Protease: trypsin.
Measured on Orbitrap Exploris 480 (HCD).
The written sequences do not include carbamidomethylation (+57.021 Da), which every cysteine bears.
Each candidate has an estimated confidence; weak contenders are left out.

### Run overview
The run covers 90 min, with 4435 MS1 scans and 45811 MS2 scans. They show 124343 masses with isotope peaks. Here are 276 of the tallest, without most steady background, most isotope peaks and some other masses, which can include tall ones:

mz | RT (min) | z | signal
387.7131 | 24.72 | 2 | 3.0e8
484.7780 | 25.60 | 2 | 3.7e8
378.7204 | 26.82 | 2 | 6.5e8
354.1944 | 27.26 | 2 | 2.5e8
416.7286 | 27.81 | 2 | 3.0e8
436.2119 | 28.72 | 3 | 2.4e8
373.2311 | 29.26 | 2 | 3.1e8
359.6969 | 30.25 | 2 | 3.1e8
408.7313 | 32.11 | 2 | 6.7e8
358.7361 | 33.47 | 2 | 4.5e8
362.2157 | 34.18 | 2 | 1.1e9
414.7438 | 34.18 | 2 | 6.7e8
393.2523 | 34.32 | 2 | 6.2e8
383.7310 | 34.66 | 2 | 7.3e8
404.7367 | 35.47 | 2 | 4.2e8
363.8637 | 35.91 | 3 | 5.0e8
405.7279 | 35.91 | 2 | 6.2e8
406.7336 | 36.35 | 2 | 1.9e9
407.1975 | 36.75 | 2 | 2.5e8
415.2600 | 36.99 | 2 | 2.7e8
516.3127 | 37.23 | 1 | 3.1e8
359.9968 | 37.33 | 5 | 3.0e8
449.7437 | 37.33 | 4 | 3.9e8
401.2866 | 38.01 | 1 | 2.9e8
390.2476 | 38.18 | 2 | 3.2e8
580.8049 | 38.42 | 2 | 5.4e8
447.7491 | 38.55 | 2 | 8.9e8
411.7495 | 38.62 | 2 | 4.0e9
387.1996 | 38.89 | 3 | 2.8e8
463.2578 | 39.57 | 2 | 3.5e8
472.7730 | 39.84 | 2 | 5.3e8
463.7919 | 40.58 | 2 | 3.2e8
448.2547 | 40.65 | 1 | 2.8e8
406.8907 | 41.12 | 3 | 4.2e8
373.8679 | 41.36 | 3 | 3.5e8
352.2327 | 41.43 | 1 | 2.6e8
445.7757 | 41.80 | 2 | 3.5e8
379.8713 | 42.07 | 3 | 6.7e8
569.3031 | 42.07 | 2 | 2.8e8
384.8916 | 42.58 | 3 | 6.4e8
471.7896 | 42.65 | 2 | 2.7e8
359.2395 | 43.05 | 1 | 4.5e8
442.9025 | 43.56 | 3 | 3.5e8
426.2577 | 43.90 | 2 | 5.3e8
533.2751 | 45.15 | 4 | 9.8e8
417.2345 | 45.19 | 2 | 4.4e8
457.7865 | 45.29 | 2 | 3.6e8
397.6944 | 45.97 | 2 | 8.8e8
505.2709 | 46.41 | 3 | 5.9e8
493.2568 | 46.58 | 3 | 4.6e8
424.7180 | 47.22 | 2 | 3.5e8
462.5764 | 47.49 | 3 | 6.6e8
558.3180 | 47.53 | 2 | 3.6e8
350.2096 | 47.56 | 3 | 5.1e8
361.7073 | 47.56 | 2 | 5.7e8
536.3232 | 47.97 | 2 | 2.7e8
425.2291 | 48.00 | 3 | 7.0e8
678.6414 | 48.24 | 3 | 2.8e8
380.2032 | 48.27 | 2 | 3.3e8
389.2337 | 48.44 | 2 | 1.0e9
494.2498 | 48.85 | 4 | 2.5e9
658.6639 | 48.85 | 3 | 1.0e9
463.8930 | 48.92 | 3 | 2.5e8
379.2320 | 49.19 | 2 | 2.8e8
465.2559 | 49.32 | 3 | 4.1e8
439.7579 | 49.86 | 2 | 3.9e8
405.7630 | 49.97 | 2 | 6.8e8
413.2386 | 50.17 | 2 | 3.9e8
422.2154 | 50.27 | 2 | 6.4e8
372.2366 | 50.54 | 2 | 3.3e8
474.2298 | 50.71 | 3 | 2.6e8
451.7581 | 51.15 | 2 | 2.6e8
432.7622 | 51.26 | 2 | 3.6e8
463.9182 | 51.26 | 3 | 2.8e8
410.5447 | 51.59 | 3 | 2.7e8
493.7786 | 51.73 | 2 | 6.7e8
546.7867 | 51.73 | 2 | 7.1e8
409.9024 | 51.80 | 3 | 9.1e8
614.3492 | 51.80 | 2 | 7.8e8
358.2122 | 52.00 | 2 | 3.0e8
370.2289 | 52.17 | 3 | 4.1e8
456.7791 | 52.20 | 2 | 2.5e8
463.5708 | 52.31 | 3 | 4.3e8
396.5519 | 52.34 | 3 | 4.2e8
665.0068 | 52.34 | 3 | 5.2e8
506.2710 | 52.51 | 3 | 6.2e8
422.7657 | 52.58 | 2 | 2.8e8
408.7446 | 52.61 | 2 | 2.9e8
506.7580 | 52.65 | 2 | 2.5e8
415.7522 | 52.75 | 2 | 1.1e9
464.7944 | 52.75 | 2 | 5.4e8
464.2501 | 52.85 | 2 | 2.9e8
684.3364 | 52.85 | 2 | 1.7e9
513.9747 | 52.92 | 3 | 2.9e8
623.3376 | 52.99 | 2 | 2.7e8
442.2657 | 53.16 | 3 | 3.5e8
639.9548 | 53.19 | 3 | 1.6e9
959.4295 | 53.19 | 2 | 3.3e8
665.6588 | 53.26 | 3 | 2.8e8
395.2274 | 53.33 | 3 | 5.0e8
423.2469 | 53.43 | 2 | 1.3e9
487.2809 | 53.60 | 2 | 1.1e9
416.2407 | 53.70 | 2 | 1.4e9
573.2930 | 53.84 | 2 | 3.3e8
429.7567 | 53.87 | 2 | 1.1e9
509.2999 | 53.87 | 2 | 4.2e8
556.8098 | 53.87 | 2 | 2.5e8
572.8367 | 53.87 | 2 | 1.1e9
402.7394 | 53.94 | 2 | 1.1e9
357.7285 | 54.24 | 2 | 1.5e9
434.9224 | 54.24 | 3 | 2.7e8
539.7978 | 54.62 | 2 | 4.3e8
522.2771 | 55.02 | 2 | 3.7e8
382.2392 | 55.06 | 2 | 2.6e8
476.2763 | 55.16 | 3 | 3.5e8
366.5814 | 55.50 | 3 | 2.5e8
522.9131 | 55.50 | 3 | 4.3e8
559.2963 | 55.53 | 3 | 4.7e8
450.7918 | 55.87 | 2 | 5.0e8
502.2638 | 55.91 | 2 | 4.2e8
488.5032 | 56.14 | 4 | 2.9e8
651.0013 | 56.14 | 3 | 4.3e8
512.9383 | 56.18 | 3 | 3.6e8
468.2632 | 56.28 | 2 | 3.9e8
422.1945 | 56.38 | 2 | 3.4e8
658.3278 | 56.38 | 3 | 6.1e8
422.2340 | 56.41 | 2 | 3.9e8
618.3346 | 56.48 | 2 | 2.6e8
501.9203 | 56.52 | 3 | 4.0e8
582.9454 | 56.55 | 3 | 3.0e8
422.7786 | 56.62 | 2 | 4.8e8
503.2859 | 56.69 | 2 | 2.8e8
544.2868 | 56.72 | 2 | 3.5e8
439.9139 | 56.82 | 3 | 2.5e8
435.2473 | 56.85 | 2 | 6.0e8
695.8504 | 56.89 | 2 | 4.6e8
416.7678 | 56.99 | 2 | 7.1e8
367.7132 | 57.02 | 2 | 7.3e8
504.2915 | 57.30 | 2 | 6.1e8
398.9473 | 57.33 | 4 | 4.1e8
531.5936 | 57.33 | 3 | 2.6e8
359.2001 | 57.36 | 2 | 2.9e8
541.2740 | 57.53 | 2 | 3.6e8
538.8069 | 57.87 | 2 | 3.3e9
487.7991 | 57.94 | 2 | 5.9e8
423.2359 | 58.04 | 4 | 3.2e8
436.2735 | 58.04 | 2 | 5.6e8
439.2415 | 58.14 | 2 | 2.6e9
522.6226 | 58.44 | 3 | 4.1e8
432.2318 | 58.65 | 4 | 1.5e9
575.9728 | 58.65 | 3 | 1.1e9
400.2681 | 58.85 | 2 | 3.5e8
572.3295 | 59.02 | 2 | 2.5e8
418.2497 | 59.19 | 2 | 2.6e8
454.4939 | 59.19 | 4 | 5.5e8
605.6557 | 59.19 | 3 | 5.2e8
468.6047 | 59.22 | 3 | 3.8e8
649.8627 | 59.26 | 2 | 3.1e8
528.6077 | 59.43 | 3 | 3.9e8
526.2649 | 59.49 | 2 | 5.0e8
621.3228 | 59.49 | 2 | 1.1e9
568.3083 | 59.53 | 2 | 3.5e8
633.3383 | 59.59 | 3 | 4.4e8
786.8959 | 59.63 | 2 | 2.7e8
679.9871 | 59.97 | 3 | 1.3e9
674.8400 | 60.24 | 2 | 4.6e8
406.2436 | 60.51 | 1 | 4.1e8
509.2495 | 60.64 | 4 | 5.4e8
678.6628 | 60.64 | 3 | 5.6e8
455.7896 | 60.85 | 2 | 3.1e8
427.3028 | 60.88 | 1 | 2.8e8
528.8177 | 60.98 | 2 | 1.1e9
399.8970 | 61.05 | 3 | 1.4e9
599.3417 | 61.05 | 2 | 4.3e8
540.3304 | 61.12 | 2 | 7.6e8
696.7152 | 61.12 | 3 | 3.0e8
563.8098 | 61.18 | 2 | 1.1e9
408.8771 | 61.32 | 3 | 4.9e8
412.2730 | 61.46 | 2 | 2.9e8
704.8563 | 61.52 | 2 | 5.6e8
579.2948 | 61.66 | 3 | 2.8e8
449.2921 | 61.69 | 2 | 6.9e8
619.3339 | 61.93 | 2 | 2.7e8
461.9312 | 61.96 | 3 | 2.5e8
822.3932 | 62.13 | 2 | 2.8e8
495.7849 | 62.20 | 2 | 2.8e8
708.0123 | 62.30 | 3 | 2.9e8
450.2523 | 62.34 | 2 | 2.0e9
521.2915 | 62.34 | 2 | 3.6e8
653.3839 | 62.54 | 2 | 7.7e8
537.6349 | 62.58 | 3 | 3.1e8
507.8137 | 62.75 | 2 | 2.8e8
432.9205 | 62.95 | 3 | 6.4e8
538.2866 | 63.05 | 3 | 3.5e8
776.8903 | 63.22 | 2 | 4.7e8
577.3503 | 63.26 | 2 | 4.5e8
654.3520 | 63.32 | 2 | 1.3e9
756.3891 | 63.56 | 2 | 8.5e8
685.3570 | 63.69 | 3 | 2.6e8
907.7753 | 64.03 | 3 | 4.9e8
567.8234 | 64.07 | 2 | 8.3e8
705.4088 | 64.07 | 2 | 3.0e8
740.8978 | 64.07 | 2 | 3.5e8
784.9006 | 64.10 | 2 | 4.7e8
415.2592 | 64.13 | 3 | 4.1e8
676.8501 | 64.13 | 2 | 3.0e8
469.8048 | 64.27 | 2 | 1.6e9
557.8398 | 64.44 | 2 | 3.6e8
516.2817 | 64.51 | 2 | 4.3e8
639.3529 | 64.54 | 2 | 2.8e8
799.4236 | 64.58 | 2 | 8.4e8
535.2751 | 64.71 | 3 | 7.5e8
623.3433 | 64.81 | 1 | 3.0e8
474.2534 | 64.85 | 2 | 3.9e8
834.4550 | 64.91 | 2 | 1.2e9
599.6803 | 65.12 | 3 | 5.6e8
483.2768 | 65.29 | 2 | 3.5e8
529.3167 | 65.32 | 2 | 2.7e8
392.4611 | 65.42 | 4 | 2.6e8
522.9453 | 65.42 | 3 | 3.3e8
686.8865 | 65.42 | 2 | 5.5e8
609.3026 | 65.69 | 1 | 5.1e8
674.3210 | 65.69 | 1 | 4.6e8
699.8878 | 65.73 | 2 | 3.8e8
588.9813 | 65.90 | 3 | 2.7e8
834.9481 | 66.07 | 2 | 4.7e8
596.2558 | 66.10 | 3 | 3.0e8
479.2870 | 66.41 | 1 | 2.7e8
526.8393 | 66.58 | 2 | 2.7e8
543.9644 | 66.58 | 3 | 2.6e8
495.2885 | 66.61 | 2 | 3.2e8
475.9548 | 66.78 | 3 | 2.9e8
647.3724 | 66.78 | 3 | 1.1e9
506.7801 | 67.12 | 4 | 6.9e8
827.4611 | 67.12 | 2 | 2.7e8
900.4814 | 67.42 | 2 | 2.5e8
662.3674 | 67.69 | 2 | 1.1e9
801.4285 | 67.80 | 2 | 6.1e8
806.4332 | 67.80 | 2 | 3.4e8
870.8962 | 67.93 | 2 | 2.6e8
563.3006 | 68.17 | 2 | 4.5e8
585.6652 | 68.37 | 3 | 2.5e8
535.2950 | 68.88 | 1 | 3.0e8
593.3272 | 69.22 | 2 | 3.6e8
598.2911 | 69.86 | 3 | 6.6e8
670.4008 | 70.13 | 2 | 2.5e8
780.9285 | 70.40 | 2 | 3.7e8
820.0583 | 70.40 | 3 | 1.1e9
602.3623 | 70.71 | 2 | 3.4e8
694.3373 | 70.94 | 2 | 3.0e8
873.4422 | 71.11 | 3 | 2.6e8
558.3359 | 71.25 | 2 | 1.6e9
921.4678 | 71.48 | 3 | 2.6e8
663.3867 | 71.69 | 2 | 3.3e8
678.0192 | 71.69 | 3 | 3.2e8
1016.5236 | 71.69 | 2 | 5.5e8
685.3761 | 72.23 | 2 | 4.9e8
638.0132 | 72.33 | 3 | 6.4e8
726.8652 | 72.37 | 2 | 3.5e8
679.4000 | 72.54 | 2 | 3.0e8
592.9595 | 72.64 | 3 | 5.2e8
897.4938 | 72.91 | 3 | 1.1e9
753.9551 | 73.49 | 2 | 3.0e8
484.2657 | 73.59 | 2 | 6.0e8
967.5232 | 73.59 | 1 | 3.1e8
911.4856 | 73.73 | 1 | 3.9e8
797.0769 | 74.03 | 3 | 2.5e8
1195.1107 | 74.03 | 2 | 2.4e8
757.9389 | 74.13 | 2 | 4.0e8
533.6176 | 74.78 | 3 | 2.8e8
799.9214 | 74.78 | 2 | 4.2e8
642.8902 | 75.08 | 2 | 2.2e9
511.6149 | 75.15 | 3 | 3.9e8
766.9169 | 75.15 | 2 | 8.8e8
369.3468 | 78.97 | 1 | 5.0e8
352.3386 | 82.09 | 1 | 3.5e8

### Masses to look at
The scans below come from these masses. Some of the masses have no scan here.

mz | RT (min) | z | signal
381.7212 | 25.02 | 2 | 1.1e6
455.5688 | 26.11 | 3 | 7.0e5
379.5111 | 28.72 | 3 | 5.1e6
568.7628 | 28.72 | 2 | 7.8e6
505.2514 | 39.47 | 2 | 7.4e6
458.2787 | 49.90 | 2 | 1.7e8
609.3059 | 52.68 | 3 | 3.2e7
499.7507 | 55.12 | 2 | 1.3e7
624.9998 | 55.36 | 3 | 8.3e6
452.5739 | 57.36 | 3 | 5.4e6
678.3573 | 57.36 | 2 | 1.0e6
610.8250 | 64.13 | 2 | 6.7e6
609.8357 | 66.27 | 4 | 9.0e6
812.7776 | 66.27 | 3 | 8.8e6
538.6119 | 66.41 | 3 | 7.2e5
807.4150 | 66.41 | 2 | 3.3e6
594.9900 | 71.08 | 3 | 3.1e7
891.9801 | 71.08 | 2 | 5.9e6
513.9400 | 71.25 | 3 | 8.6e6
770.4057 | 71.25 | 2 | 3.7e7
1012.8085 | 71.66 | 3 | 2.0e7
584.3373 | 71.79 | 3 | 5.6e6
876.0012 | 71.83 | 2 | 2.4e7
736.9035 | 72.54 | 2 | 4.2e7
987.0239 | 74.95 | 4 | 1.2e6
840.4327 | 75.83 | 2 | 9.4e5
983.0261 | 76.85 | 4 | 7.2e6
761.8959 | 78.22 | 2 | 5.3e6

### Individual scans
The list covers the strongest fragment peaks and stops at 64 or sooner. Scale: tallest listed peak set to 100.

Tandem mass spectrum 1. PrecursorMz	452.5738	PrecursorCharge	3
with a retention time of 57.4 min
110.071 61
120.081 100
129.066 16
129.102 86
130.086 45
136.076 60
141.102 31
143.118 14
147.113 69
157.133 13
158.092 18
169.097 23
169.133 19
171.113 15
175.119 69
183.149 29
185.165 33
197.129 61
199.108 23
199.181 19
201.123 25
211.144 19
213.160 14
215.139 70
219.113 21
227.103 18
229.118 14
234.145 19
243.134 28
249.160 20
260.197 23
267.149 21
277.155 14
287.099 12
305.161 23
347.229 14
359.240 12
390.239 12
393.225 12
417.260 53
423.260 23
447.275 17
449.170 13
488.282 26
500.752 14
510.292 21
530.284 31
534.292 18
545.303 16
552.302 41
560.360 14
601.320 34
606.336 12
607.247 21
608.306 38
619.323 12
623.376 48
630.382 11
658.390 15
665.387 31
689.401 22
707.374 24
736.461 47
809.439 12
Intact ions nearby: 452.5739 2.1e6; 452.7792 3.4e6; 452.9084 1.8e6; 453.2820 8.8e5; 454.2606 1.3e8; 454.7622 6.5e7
Proposed sequence: EILDGNLAHFAR
Match probability: 85%
Next best: something unlisted (confidence 15%)
Ions assigned: {"175.12": "y1", "393.23": "y3", "530.28": "y4", "601.32": "y5", "500.75": "y9 2+", "243.13": "b2", "158.09": "y1-NH3", "215.14": "a2", "287.10": "internal DGN", "110.07": "H immonium", "120.08": "F immonium"}

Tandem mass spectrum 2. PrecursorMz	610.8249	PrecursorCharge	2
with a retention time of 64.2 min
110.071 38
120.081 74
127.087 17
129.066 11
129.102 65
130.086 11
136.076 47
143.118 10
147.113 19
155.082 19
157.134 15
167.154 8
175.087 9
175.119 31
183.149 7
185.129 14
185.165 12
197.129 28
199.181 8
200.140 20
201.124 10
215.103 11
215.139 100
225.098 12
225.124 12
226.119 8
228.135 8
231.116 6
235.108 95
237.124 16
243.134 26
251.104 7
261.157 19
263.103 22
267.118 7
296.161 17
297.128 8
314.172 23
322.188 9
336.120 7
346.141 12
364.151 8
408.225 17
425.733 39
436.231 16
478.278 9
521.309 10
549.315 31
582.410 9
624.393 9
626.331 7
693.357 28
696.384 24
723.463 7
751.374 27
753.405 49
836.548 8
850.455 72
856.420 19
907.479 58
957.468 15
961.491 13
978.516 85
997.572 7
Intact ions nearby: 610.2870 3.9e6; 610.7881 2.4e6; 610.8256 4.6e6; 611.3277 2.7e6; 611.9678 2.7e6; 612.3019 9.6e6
Proposed sequence: EIAGPGFINFR
Match probability: 99%
Ions assigned: {"175.12": "y1", "322.19": "y2", "436.23": "y3", "549.32": "y4", "696.38": "y5", "753.41": "y6", "850.46": "y7", "425.73": "y7 2+", "907.48": "y8", "978.52": "y9", "243.13": "b2", "314.17": "b3", "961.49": "y9-NH3", "225.12": "b2-H2O", "296.16": "b3-H2O", "215.14": "a2", "127.09": "internal GP-CO", "129.07": "internal AG", "155.08": "internal GP", "157.13": "internal IA-CO", "185.13": "internal IA", "200.14": "internal IN-CO", "226.12": "internal AGP", "228.14": "internal IN", "120.08": "F immonium"}

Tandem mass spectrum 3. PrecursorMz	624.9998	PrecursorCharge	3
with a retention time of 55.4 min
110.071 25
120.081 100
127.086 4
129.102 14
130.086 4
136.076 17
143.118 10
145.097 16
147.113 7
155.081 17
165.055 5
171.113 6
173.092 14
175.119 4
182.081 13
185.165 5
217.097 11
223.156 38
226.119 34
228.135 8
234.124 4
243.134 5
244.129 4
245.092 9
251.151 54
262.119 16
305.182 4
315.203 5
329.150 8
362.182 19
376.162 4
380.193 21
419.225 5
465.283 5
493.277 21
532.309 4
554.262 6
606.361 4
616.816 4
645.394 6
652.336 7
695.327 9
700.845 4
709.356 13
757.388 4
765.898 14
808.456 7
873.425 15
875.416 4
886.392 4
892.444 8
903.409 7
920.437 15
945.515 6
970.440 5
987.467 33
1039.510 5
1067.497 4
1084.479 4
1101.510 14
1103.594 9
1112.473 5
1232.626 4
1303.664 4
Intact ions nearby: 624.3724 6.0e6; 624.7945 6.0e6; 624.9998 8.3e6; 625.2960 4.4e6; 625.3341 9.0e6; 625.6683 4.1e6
Proposed sequence: ATAVLNAEGTHYLLNGTK
Match probability: 99%
Ions assigned: {"147.11": "y1", "305.18": "y3", "419.23": "y4", "532.31": "y5", "645.39": "y6", "808.46": "y7", "945.52": "y8", "1103.59": "y10", "1232.63": "y11", "616.82": "y11 2+", "1303.66": "y12", "652.34": "y12 2+", "709.36": "y13 2+", "765.90": "y14 2+", "173.09": "b2", "244.13": "b3", "129.10": "y1-H2O", "130.09": "y1-NH3", "700.85": "y13-NH3 2+", "757.39": "y14-NH3 2+", "155.08": "b2-H2O", "226.12": "b3-H2O", "145.10": "a2", "110.07": "H immonium", "136.08": "Y immonium"}

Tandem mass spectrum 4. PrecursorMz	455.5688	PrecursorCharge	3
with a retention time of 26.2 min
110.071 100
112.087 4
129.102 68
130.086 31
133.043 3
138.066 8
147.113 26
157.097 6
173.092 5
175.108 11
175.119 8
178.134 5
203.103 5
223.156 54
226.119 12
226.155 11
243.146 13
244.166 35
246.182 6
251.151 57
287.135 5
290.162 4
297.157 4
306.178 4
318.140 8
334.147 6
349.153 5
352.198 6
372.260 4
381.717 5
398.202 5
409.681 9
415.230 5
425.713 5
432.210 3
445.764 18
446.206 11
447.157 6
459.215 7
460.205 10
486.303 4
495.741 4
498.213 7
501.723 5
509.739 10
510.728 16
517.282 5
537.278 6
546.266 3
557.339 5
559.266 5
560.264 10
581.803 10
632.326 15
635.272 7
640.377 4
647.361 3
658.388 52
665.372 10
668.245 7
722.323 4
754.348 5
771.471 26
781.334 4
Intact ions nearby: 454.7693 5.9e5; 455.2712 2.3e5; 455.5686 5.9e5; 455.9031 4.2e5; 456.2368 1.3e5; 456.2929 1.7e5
Proposed sequence: TTEERHHEVVK
Match probability: 99%
Ions assigned: {"147.11": "y1", "246.18": "y2", "306.18": "y5 2+", "517.28": "y8 2+", "581.80": "y9 2+", "632.33": "y10 2+", "203.10": "b2", "754.35": "b6", "446.21": "b7 2+", "510.73": "b8 2+", "560.26": "b9 2+", "129.10": "y1-H2O", "130.09": "y1-NH3", "501.72": "b8-H2O 2+", "175.11": "a2", "110.07": "H immonium", "112.09": "R-NH3 immonium"}

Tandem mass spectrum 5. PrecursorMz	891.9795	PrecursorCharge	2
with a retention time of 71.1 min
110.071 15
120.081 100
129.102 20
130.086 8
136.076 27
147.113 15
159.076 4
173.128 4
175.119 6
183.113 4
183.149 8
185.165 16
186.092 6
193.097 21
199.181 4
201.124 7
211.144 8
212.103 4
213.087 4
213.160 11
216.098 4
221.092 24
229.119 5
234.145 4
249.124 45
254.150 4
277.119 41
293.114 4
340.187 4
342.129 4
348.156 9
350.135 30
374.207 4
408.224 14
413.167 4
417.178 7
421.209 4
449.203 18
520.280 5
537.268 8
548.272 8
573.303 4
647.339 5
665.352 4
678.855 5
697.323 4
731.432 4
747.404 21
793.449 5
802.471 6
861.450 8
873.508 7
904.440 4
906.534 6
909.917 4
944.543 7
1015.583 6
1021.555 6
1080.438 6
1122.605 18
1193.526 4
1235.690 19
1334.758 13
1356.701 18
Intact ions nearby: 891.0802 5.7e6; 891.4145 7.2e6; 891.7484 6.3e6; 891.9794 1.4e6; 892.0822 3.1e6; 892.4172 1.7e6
Proposed sequence: unknown

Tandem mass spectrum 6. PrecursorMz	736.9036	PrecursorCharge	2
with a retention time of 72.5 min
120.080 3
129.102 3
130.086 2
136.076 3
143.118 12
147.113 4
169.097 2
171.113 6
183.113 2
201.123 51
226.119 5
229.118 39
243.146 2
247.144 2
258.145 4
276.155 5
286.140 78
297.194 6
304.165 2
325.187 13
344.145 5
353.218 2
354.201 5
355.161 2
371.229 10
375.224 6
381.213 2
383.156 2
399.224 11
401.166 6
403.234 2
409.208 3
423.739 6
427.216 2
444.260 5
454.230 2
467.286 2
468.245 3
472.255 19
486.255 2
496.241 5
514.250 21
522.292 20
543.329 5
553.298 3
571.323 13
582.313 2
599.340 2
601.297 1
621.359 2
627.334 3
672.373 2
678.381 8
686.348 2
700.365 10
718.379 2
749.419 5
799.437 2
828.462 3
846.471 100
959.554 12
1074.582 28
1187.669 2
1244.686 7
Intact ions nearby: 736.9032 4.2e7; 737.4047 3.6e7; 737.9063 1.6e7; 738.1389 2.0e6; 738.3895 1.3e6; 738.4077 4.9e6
Proposed sequence: DLDGLLENKLNTK
Match probability: 25%
Next best: DLDLGLENKLNTK (confidence 10%); something unlisted (confidence 65%)
The order of two neighbouring residues is in doubt.
Ions assigned, assuming the first: {"147.11": "y1", "846.47": "y7", "423.74": "y7 2+", "959.55": "y8", "1244.69": "y11", "229.12": "b2", "344.15": "b3", "401.17": "b4", "514.25": "b5", "627.33": "b6", "129.10": "y1-H2O", "130.09": "y1-NH3", "828.46": "y7-H2O", "383.16": "b4-H2O", "496.24": "b5-H2O", "201.12": "a2", "486.26": "a5", "599.34": "a6", "143.12": "internal GL-CO", "171.11": "internal GL", "243.15": "internal NK", "286.14": "internal LDG", "399.22": "internal LDGL"}

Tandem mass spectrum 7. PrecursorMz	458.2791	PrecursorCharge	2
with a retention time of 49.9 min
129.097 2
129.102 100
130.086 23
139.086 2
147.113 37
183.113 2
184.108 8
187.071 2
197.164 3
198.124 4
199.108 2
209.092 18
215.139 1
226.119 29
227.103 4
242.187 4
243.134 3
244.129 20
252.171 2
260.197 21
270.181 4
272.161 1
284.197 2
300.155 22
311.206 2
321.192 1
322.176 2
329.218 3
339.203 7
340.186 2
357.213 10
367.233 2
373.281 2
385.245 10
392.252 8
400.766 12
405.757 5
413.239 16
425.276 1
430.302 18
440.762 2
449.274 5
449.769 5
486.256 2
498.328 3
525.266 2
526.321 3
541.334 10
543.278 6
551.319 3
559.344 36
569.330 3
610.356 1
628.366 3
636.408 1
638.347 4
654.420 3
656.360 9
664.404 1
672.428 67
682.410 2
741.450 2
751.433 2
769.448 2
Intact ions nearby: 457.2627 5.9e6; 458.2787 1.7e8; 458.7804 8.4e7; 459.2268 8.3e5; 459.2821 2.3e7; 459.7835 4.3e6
Proposed sequence: DKIEGLLK
Match probability: 99%
Ions assigned: {"147.11": "y1", "260.20": "y2", "373.28": "y3", "430.30": "y4", "559.34": "y5", "672.43": "y6", "400.77": "y7 2+", "244.13": "b2", "357.21": "b3", "486.26": "b4", "543.28": "b5", "656.36": "b6", "769.45": "b7", "129.10": "y1-H2O", "130.09": "y1-NH3", "242.19": "y2-H2O", "541.33": "y5-H2O", "654.42": "y6-H2O", "392.25": "y7-NH3 2+", "226.12": "b2-H2O", "227.10": "b2-NH3", "339.20": "b3-H2O", "340.19": "b3-NH3", "525.27": "b5-H2O", "638.35": "b6-H2O", "751.43": "b7-H2O", "329.22": "a3", "628.37": "a6", "741.45": "a7", "449.27": "parent-H2O 2+", "449.77": "parent-NH3 2+", "187.07": "internal EG", "215.14": "internal IE-CO", "243.13": "internal IE", "284.20": "internal GLL", "300.16": "internal IEG", "413.24": "internal IEGL"}

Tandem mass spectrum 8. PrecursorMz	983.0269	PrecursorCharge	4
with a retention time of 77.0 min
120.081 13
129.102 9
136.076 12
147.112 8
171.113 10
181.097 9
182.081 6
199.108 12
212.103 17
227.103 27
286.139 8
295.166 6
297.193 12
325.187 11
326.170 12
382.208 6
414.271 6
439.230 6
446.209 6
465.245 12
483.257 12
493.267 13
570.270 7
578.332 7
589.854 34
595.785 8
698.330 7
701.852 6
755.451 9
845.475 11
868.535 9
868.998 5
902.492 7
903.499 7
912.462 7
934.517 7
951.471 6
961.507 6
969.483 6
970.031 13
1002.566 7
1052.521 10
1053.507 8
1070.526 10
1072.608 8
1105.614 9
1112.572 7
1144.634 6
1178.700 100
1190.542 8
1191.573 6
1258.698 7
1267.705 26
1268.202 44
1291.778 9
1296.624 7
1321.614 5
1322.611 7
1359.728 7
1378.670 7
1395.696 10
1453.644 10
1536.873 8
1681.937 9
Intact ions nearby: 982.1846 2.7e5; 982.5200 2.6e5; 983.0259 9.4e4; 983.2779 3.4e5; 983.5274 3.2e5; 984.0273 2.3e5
Proposed sequence: unassigned

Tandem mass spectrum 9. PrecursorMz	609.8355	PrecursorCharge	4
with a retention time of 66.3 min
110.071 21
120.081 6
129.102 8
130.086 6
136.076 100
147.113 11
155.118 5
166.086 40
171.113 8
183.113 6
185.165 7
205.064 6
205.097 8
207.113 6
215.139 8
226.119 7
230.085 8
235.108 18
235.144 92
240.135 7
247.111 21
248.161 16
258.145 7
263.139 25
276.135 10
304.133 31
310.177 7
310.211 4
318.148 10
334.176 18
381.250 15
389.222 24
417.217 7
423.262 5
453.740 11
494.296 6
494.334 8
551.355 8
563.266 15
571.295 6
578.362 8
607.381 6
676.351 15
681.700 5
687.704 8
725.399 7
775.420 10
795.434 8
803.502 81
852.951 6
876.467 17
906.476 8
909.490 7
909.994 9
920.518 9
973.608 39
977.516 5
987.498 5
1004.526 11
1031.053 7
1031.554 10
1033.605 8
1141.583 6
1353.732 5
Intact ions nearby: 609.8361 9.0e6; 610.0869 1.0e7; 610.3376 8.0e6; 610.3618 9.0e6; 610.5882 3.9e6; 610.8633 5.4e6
Proposed sequence: YVLGSVLDHVVLHQTVIGEETK
Match probability: 99%
Ions assigned: {"147.11": "y1", "248.16": "y2", "563.27": "y5", "676.35": "y6", "775.42": "y7", "876.47": "y8", "1004.53": "y9", "1141.58": "y10", "571.30": "y10 2+", "1353.73": "y12", "795.43": "y14 2+", "852.95": "y15 2+", "909.49": "y16 2+", "1031.05": "y19 2+", "687.70": "y19 3+", "725.40": "y20 3+", "263.14": "b2", "129.10": "y1-H2O", "130.09": "y1-NH3", "987.50": "y9-NH3", "235.14": "a2", "171.11": "internal LG", "240.14": "internal LGS-H2O", "258.15": "internal LGS", "110.07": "H immonium", "136.08": "Y immonium", "909.99": "y16 2+ M+1", "1031.55": "y19 2+ M+1"}
Another precursor seems to contribute: VM(+15.99)GLPVIAIYK (2+, m/z 610.36): b2 247.11, b3 304.13, y2 310.18, b4 417.22, y3 423.26, y4 494.30, y5 607.38, y7 803.50, y9 973.61

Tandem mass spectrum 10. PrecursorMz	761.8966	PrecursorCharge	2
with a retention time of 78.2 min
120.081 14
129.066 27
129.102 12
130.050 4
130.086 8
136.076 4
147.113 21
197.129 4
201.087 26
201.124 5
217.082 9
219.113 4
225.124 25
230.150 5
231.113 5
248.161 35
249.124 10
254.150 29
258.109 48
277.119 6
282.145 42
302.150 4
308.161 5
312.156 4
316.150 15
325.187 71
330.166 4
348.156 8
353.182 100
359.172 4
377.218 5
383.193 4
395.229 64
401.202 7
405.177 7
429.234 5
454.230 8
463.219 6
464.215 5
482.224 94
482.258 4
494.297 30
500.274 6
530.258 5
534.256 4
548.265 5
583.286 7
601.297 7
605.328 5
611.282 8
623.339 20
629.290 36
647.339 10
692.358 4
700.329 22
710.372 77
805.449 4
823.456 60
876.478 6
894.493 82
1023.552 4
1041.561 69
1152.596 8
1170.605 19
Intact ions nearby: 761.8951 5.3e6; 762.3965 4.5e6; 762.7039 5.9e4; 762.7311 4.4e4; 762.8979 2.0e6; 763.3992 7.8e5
Proposed sequence: (-17.03)-QLGAEFALSEVFTK
Match probability: 99%
Ions assigned: {"147.11": "y1", "248.16": "y2", "395.23": "y3", "494.30": "y4", "623.34": "y5", "710.37": "y6", "823.46": "y7", "894.49": "y8", "1041.56": "y9", "1170.61": "y10", "225.12": "b2", "282.15": "b3", "353.18": "b4", "482.22": "b5", "629.29": "b6", "700.33": "b7", "129.10": "y1-H2O", "130.09": "y1-NH3", "230.15": "y2-H2O", "377.22": "y3-H2O", "605.33": "y5-H2O", "692.36": "y6-H2O", "805.45": "y7-H2O", "876.48": "y8-H2O", "1023.55": "y9-H2O", "1152.60": "y10-H2O", "464.22": "b5-H2O", "611.28": "b6-H2O", "197.13": "a2", "254.15": "a3", "325.19": "a4", "454.23": "a5", "601.30": "a6", "129.07": "internal GA", "201.09": "internal AE", "201.12": "internal LS", "217.08": "internal SE", "219.11": "internal FA", "231.11": "internal FT-H2O", "249.12": "internal FT", "258.11": "internal GAE", "277.12": "internal EF", "312.16": "internal LSE-H2O", "316.15": "internal SEV", "330.17": "internal LSE", "348.16": "internal AEF", "401.20": "internal ALSE", "405.18": "internal GAEF", "429.23": "internal LSEV", "463.22": "internal SEVF", "120.08": "F immonium"}

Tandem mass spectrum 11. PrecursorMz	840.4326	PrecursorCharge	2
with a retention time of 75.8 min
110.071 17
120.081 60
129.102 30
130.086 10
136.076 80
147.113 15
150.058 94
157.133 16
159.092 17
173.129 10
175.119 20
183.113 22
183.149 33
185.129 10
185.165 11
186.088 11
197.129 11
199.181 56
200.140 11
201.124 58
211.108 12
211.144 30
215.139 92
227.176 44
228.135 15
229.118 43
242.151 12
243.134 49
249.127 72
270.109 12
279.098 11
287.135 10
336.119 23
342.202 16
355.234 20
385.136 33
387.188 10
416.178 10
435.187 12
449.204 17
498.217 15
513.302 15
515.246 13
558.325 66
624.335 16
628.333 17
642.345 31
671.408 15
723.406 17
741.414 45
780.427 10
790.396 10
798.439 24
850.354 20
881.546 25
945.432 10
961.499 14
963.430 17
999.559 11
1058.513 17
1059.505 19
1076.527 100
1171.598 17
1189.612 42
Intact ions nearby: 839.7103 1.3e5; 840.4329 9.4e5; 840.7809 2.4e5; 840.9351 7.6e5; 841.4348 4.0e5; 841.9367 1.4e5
Proposed sequence: IIQGTEVGYDLIEVM
Match probability: 99%
Ions assigned: {"150.06": "y1", "249.13": "y2", "227.18": "b2", "355.23": "b3", "513.30": "b5", "642.35": "b6", "741.41": "b7", "798.44": "b8", "961.50": "b9", "1076.53": "b10", "1189.61": "b11", "624.34": "b6-H2O", "723.41": "b7-H2O", "780.43": "b8-H2O", "1058.51": "b10-H2O", "1059.51": "b10-NH3", "1171.60": "b11-H2O", "199.18": "a2", "186.09": "internal QG", "201.12": "internal EV-CO", "211.11": "internal EV-H2O", "215.14": "internal IE-CO", "229.12": "internal EV", "242.15": "internal IQ", "243.13": "internal IE", "279.10": "internal YD", "287.14": "internal QGT", "336.12": "internal GYD", "342.20": "internal DLI", "387.19": "internal GTEV", "416.18": "internal QGTE", "435.19": "internal VGYD", "449.20": "internal EVGY", "136.08": "Y immonium"}

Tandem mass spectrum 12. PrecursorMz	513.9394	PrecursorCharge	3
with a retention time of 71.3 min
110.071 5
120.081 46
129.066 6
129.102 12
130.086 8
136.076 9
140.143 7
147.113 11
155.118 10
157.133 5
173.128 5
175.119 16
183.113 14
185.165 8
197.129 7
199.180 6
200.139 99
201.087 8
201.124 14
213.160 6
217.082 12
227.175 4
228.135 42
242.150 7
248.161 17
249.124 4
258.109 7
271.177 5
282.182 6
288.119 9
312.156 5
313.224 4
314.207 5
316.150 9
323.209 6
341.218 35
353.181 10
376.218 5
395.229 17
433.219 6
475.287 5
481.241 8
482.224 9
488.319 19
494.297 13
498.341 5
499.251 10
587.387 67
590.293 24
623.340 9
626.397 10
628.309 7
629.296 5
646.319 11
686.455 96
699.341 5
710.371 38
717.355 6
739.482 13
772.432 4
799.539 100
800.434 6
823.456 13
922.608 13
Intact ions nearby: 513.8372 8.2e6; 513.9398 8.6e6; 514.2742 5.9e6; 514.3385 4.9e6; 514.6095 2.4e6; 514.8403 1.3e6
Compared with scan 10, this peptide measures about 17.02 Da heavier. The peaks in common include that scan's y1, y2, y3, y4, y5, y6 and y7. Shifted by that mass: scan 10's b5 to 499.25, b6 to 646.32, b7 to 717.36.
Proposed sequence: QLGAEFALSEVFTK
Match probability: 99%
Ions assigned: {"147.11": "y1", "248.16": "y2", "395.23": "y3", "494.30": "y4", "623.34": "y5", "710.37": "y6", "823.46": "y7", "242.15": "b2", "499.25": "b5", "646.32": "b6", "717.36": "b7", "129.10": "y1-H2O", "130.09": "y1-NH3", "353.18": "b4-NH3", "481.24": "b5-H2O", "482.22": "b5-NH3", "628.31": "b6-H2O", "629.30": "b6-NH3", "699.34": "b7-H2O", "271.18": "a3", "258.11": "internal GAE", "316.15": "internal SEV", "120.08": "F immonium"}
Another precursor seems to contribute: NLLVVSLLR (2+, m/z 513.84): y1 175.12, b2 228.14, b3 341.22, y4 488.32, y5 587.39, y6 686.46, y7 799.54

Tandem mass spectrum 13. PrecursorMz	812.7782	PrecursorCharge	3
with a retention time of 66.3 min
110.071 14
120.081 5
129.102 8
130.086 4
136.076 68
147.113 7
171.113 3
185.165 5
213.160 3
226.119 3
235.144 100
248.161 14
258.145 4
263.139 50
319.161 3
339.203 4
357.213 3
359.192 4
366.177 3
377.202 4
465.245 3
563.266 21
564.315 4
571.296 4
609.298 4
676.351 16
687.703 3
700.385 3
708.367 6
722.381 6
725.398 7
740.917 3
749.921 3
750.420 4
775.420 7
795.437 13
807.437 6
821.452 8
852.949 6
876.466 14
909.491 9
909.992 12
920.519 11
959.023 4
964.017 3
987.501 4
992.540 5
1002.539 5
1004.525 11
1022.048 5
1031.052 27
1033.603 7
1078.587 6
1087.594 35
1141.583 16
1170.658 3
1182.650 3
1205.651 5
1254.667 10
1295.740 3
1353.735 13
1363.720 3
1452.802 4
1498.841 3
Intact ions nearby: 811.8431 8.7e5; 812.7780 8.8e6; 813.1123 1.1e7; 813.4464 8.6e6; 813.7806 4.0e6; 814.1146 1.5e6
The same neutral mass as scan 9, in a different charge state and at about the same time. Recurring here: that scan's y10 2+, y12, y14 2+, y15 2+, y16 2+, y19 2+, y19 3+ and y20 3+.
Proposed sequence: YVLGSVLDHVVLHQTVIGEETK
Match probability: 99%
Ions assigned: {"147.11": "y1", "248.16": "y2", "377.20": "y3", "563.27": "y5", "676.35": "y6", "775.42": "y7", "876.47": "y8", "1004.53": "y9", "1141.58": "y10", "571.30": "y10 2+", "1254.67": "y11", "1353.74": "y12", "1452.80": "y13", "795.44": "y14 2+", "852.95": "y15 2+", "909.49": "y16 2+", "959.02": "y17 2+", "1002.54": "y18 2+", "1031.05": "y19 2+", "687.70": "y19 3+", "1087.59": "y20 2+", "725.40": "y20 3+", "263.14": "b2", "1182.65": "b11", "1295.74": "b12", "129.10": "y1-H2O", "130.09": "y1-NH3", "359.19": "y3-H2O", "987.50": "y9-NH3", "1078.59": "y20-H2O 2+", "1022.05": "b19-NH3 2+", "235.14": "a2", "171.11": "internal LG", "185.17": "internal VL-CO", "213.16": "internal VL", "258.15": "internal LGS", "357.21": "internal VLGS", "366.18": "internal LDH", "465.25": "internal VLDH", "110.07": "H immonium", "136.08": "Y immonium", "909.99": "y16 2+ M+1"}

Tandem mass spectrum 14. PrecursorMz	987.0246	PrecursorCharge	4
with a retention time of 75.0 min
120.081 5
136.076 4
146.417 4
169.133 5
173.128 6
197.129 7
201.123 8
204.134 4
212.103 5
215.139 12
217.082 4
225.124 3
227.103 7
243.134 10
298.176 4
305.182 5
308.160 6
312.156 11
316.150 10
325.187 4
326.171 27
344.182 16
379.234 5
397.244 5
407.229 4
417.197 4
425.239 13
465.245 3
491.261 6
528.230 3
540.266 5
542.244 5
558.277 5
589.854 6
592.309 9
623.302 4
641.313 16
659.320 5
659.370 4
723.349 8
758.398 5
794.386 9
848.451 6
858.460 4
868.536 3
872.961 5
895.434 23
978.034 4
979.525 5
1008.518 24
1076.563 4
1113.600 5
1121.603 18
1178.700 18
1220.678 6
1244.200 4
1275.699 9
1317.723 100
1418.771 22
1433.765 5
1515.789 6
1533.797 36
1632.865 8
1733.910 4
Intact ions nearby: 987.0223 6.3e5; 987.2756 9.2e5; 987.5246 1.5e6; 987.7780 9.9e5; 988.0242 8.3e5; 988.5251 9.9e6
Proposed sequence: GTPNVNMQITPE(+14.02)VPGGIGTIAMTVNM(+15.99)IPNVINARPGLK
Match probability: 15%
Next best: GTPNVNMQITPE(+14.02)VPGGIGTIAM(+15.99)TVNMIPNVINARPGLK (confidence 10%); something unlisted (confidence 75%)
The fragments leave the site open.
Ions assigned, assuming the first: {"868.54": "y8", "1178.70": "y11", "589.85": "y11 2+", "978.03": "y18 2+", "1113.60": "y21 2+", "1275.70": "y25 2+", "1121.60": "y32 3+", "397.24": "y4-NH3"}

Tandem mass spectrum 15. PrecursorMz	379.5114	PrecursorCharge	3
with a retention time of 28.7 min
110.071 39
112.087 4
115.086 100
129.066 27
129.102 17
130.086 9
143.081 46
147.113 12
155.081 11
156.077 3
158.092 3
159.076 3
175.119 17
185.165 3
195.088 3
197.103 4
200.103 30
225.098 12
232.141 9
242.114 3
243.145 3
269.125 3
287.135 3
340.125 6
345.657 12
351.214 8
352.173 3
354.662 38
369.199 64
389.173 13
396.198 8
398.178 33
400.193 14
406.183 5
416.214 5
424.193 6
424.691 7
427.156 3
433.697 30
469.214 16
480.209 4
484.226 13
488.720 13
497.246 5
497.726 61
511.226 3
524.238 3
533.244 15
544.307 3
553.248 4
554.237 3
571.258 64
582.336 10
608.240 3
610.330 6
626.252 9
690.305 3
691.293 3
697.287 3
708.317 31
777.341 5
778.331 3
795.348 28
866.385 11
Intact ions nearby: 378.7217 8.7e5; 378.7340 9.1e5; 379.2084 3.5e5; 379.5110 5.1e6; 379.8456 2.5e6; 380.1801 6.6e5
Proposed sequence: AAGAASHSDHGR
Match probability: 99%
Ions assigned: {"175.12": "y1", "232.14": "y2", "369.20": "y3", "484.23": "y4", "571.26": "y5", "708.32": "y6", "354.66": "y6 2+", "795.35": "y7", "398.18": "y7 2+", "866.39": "y8", "433.70": "y8 2+", "469.21": "y9 2+", "497.73": "y10 2+", "533.24": "y11 2+", "143.08": "b2", "200.10": "b3", "158.09": "y1-NH3", "352.17": "y3-NH3", "553.25": "y5-H2O", "554.24": "y5-NH3", "690.31": "y6-H2O", "691.29": "y6-NH3", "345.66": "y6-H2O 2+", "777.34": "y7-H2O", "389.17": "y7-H2O 2+", "424.69": "y8-H2O 2+", "488.72": "y10-H2O 2+", "524.24": "y11-H2O 2+", "115.09": "a2", "129.07": "internal AG", "159.08": "internal AS", "195.09": "internal HG", "197.10": "internal SH-CO", "225.10": "internal SH", "287.14": "internal GAAS", "340.13": "internal HSD", "427.16": "internal SHSD", "110.07": "H immonium", "112.09": "R-NH3 immonium"}

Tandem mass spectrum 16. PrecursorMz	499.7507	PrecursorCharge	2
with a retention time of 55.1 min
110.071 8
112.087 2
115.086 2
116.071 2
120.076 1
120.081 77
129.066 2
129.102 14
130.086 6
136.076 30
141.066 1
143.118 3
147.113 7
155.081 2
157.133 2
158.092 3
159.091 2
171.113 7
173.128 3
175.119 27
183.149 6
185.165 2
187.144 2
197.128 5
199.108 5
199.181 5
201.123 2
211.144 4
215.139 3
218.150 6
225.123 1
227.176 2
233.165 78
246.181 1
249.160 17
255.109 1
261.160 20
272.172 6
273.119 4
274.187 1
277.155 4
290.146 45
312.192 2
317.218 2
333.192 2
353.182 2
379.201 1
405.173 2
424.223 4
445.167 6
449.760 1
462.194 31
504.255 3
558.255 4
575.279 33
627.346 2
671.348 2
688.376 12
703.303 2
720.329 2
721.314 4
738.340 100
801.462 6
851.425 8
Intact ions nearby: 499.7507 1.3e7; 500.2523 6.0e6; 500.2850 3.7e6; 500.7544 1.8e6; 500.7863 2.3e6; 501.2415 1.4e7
Proposed sequence: FIYIGDDR
Match probability: 99%
Ions assigned: {"175.12": "y1", "290.15": "y2", "405.17": "y3", "462.19": "y4", "575.28": "y5", "738.34": "y6", "851.43": "y7", "261.16": "b2", "424.22": "b3", "158.09": "y1-NH3", "273.12": "y2-NH3", "445.17": "y4-NH3", "558.26": "y5-NH3", "720.33": "y6-H2O", "721.31": "y6-NH3", "233.17": "a2", "143.12": "internal IG-CO", "171.11": "internal IG", "249.16": "internal IY-CO", "277.16": "internal IY", "112.09": "R-NH3 immonium", "120.08": "F immonium", "136.08": "Y immonium"}
Another precursor seems to contribute: TPIIAGNWK (2+, m/z 500.28): y1 147.11, b2 199.11, b3 312.19, y2 333.19, y4 504.26, y6 688.38, y7 801.46

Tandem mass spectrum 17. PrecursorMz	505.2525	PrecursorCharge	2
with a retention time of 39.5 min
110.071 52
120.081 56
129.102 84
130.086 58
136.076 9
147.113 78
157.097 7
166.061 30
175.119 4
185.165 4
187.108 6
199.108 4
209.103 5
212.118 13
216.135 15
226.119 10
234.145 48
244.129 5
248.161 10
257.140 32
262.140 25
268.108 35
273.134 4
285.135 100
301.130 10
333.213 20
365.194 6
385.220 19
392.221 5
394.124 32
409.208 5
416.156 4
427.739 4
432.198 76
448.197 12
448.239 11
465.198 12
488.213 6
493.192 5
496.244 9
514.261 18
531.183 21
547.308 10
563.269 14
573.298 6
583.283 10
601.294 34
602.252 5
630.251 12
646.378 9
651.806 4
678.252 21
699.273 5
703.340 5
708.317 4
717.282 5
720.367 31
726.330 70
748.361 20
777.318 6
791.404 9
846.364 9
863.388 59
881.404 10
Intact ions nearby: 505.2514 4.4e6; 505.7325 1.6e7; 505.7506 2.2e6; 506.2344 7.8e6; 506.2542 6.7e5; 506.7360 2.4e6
Proposed sequence: RLDESFDK
Match probability: 99%
Ions assigned: {"147.11": "y1", "262.14": "y2", "409.21": "y3", "496.24": "y4", "385.22": "b3", "514.26": "b4", "601.29": "b5", "748.36": "b6", "863.39": "b7", "432.20": "b7 2+", "129.10": "y1-H2O", "130.09": "y1-NH3", "244.13": "y2-H2O", "583.28": "b5-H2O", "846.36": "b7-NH3", "573.30": "a5", "720.37": "a6", "120.08": "F immonium"}
Another precursor seems to contribute: FHYDDVSK (2+, m/z 505.73): y2 234.15, b2 285.14, y3 333.21, b3 448.20, y4 448.24, y5 563.27, b5 678.25, y6 726.33, b6 777.32

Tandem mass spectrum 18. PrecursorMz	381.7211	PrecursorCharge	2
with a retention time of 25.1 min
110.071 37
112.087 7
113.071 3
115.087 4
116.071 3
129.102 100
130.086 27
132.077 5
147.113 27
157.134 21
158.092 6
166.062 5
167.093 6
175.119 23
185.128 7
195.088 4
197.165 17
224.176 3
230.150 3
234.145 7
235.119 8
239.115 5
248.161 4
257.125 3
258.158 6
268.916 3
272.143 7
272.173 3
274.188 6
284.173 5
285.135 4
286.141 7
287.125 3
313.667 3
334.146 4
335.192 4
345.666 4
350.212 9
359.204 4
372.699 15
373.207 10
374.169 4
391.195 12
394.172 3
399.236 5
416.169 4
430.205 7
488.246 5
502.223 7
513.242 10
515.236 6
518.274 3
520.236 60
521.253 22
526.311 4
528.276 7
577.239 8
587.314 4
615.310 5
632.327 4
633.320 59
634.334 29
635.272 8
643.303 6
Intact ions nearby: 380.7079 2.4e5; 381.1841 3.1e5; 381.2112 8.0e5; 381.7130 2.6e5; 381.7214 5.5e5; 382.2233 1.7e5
Proposed sequence: KLADSTK
Match probability: 98%
Ions assigned: {"147.11": "y1", "248.16": "y2", "335.19": "y3", "521.25": "y5", "634.33": "y6", "129.10": "y1-H2O", "130.09": "y1-NH3", "230.15": "y2-H2O", "224.18": "b2-H2O", "373.21": "parent-NH3 2+"}

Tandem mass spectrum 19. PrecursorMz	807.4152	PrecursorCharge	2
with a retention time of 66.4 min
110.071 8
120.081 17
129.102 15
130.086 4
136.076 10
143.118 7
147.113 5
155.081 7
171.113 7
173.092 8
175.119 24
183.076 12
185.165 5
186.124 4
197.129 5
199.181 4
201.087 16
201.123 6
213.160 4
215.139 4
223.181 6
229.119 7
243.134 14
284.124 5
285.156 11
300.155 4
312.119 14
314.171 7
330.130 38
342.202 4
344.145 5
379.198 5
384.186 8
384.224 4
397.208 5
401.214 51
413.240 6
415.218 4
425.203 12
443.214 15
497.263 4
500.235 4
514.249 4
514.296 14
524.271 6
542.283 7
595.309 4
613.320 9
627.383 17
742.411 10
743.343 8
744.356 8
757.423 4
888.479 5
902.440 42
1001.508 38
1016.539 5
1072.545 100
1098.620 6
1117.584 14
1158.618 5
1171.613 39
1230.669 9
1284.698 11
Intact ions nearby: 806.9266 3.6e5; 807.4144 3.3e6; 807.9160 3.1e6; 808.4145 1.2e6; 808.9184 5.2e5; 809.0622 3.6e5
Proposed sequence: EAELVAVCDIIPER
Match probability: 99%
Ions assigned: {"175.12": "y1", "401.21": "y3", "514.30": "y4", "627.38": "y5", "742.41": "y6", "902.44": "y7", "1001.51": "y8", "1072.55": "y9", "1171.61": "y10", "1284.70": "y11", "201.09": "b2", "330.13": "b3", "443.21": "b4", "542.28": "b5", "613.32": "b6", "384.19": "y3-NH3", "183.08": "b2-H2O", "312.12": "b3-H2O", "425.20": "b4-H2O", "524.27": "b5-H2O", "595.31": "b6-H2O", "173.09": "a2", "415.22": "a4", "143.12": "internal VA-CO", "171.11": "internal VA", "185.17": "internal LV-CO", "201.12": "internal DI-CO", "213.16": "internal LV", "215.14": "internal EL-CO", "229.12": "internal DI", "243.13": "internal EL", "314.17": "internal AEL", "342.20": "internal ELV", "413.24": "internal AELV"}

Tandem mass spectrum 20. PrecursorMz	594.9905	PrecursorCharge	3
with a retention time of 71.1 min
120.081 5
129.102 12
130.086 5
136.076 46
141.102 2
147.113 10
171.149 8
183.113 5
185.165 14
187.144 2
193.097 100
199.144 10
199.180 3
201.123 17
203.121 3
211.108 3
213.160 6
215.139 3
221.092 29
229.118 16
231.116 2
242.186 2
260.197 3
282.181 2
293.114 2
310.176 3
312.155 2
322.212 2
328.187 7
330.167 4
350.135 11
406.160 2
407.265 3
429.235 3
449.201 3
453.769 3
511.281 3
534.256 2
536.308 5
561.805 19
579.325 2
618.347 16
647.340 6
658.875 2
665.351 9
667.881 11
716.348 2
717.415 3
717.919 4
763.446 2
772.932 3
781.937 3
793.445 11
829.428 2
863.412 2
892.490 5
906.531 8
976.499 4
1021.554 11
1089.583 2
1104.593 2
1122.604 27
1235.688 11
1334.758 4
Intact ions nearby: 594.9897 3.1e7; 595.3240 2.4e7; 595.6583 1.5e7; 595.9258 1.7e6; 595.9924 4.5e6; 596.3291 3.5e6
Proposed sequence: not identified

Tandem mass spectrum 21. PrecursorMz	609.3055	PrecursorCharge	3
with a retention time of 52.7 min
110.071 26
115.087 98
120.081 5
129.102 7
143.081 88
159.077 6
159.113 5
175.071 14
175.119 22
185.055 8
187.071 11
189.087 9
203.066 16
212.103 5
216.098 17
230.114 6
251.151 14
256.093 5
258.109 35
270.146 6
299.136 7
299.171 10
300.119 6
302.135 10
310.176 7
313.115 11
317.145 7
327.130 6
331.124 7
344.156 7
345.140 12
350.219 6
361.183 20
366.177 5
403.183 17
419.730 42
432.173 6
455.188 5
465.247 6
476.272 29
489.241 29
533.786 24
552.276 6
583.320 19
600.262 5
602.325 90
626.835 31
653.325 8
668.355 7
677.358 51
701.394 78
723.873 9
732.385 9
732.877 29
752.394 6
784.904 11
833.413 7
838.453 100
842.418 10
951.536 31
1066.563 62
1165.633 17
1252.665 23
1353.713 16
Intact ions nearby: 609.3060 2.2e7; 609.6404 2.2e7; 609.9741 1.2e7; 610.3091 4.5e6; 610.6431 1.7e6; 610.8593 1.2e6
Proposed sequence: AADSQTSVDIHVLQGER
Match probability: 99%
Ions assigned: {"175.12": "y1", "361.18": "y3", "489.24": "y4", "602.33": "y5", "701.39": "y6", "838.45": "y7", "419.73": "y7 2+", "951.54": "y8", "476.27": "y8 2+", "1066.56": "y9", "533.79": "y9 2+", "1165.63": "y10", "583.32": "y10 2+", "1252.67": "y11", "626.84": "y11 2+", "1353.71": "y12", "677.36": "y12 2+", "784.90": "y14 2+", "842.42": "y15 2+", "143.08": "b2", "258.11": "b3", "345.14": "b4", "344.16": "y3-NH3", "668.36": "y12-H2O 2+", "732.39": "y13-H2O 2+", "732.88": "y13-NH3 2+", "833.41": "y15-H2O 2+", "327.13": "b4-H2O", "455.19": "b5-H2O", "115.09": "a2", "230.11": "a3", "317.15": "a4", "159.08": "internal AD-CO", "175.07": "internal DS-CO", "185.06": "internal DS-H2O", "187.07": "internal AD", "189.09": "internal TS", "203.07": "internal DS", "216.10": "internal SQ", "251.15": "internal IH", "299.17": "internal LQG", "302.14": "internal SVD", "313.12": "internal DSQ-H2O", "331.12": "internal DSQ", "350.22": "internal IHV", "366.18": "internal DIH", "403.18": "internal TSVD", "432.17": "internal DSQT", "465.25": "internal VDIH", "110.07": "H immonium"}

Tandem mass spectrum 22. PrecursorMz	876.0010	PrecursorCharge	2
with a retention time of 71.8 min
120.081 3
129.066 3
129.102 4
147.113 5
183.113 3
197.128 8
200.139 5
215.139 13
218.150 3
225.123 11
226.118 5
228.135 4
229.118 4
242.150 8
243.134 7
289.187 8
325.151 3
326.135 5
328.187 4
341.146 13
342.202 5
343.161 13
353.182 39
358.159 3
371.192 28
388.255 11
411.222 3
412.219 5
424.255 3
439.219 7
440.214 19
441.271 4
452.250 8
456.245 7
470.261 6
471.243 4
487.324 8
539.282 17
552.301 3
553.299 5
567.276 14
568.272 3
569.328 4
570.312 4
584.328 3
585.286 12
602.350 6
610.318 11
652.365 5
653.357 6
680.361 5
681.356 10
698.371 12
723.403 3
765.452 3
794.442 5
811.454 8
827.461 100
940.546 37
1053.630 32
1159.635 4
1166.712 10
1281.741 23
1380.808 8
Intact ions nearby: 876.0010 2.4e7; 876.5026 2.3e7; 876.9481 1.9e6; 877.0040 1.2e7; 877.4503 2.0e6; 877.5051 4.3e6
Proposed sequence: ELQVDILLPQDVVAAK
Match probability: 99%
Ions assigned: {"147.11": "y1", "218.15": "y2", "289.19": "y3", "388.26": "y4", "487.32": "y5", "602.35": "y6", "827.46": "y8", "940.55": "y9", "1053.63": "y10", "1166.71": "y11", "1281.74": "y12", "1380.81": "y13", "243.13": "b2", "371.19": "b3", "470.26": "b4", "585.29": "b5", "698.37": "b6", "811.45": "b7", "129.10": "y1-H2O", "200.14": "y2-H2O", "225.12": "b2-H2O", "353.18": "b3-H2O", "452.25": "b4-H2O", "567.28": "b5-H2O", "680.36": "b6-H2O", "215.14": "a2", "226.12": "internal PQ", "228.14": "internal QV", "229.12": "internal DI", "242.15": "internal LQ", "328.19": "internal VDI", "341.15": "internal PQD", "342.20": "internal DIL", "343.16": "internal QVD", "440.21": "internal PQDV", "441.27": "internal VDIL", "456.25": "internal LQVD", "539.28": "internal PQDVV", "610.32": "internal PQDVVA"}

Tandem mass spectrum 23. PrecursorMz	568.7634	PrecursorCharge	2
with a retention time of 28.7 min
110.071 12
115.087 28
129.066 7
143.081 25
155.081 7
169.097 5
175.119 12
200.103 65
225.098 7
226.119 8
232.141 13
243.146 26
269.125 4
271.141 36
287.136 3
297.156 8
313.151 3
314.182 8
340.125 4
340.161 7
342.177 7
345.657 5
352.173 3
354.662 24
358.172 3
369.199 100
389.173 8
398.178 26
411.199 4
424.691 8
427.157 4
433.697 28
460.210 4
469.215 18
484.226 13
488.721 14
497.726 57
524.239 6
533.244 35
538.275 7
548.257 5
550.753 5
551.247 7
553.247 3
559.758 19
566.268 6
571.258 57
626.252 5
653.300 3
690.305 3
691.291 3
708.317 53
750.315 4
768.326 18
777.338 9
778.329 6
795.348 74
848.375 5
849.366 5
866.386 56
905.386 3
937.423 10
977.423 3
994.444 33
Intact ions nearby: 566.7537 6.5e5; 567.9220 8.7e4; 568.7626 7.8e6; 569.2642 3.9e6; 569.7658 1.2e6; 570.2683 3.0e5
The same neutral mass as scan 15, at another charge and at about the same time. Recurring here: that scan's y6 2+, y7, y7 2+, y8, y8 2+, y9 2+, y10 2+ and y11 2+.
Proposed sequence: AAGAASHSDHGR
Match probability: 99%
Ions assigned: {"175.12": "y1", "232.14": "y2", "369.20": "y3", "484.23": "y4", "571.26": "y5", "708.32": "y6", "354.66": "y6 2+", "795.35": "y7", "398.18": "y7 2+", "866.39": "y8", "433.70": "y8 2+", "937.42": "y9", "469.22": "y9 2+", "994.44": "y10", "497.73": "y10 2+", "533.24": "y11 2+", "143.08": "b2", "200.10": "b3", "271.14": "b4", "342.18": "b5", "566.27": "b7", "653.30": "b8", "768.33": "b9", "905.39": "b10", "352.17": "y3-NH3", "553.25": "y5-H2O", "690.31": "y6-H2O", "691.29": "y6-NH3", "345.66": "y6-H2O 2+", "777.34": "y7-H2O", "778.33": "y7-NH3", "389.17": "y7-H2O 2+", "848.38": "y8-H2O", "849.37": "y8-NH3", "424.69": "y8-H2O 2+", "460.21": "y9-H2O 2+", "977.42": "y10-NH3", "488.72": "y10-H2O 2+", "524.24": "y11-H2O 2+", "411.20": "b6-H2O", "548.26": "b7-H2O", "750.32": "b9-H2O", "115.09": "a2", "243.15": "a4", "314.18": "a5", "538.28": "a7", "559.76": "parent-H2O 2+", "129.07": "internal AG", "225.10": "internal SH", "287.14": "internal GAAS", "340.13": "internal HSD", "427.16": "internal SHSD", "110.07": "H immonium"}

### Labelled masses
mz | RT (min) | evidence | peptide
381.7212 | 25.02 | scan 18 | KLADSTK
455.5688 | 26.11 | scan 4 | TTEERHHEVVK
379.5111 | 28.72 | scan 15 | AAGAASHSDHGR
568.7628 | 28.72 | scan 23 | AAGAASHSDHGR
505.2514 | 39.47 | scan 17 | RLDESFDK
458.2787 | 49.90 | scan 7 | DKIEGLLK
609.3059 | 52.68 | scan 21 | AADSQTSVDIHVLQGER
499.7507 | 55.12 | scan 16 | FIYIGDDR
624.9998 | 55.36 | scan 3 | ATAVLNAEGTHYLLNGTK
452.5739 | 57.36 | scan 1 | EILDGNLAHFAR
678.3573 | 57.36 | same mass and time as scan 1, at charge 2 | EILDGNLAHFAR
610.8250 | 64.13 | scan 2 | EIAGPGFINFR
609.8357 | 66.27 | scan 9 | YVLGSVLDHVVLHQTVIGEETK
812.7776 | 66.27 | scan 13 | YVLGSVLDHVVLHQTVIGEETK
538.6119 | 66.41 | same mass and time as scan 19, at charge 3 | EAELVAVCDIIPER
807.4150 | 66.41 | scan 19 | EAELVAVCDIIPER
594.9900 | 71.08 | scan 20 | no label
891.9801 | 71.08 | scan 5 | no label
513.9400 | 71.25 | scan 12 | QLGAEFALSEVFTK
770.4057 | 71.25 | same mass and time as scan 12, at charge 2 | QLGAEFALSEVFTK
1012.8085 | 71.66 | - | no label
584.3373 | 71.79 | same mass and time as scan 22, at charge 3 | ELQVDILLPQDVVAAK
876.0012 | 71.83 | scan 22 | ELQVDILLPQDVVAAK
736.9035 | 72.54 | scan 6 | DLDGLLENKLNTK (only a guess)
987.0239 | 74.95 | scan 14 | GTPNVNMQITPE(+14.02)VPGGIGTIAMTVNM(+15.99)IPNVINARPGLK (only a guess)
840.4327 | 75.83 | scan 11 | IIQGTEVGYDLIEVM
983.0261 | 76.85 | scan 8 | no label
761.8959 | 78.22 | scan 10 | (-17.03)-QLGAEFALSEVFTK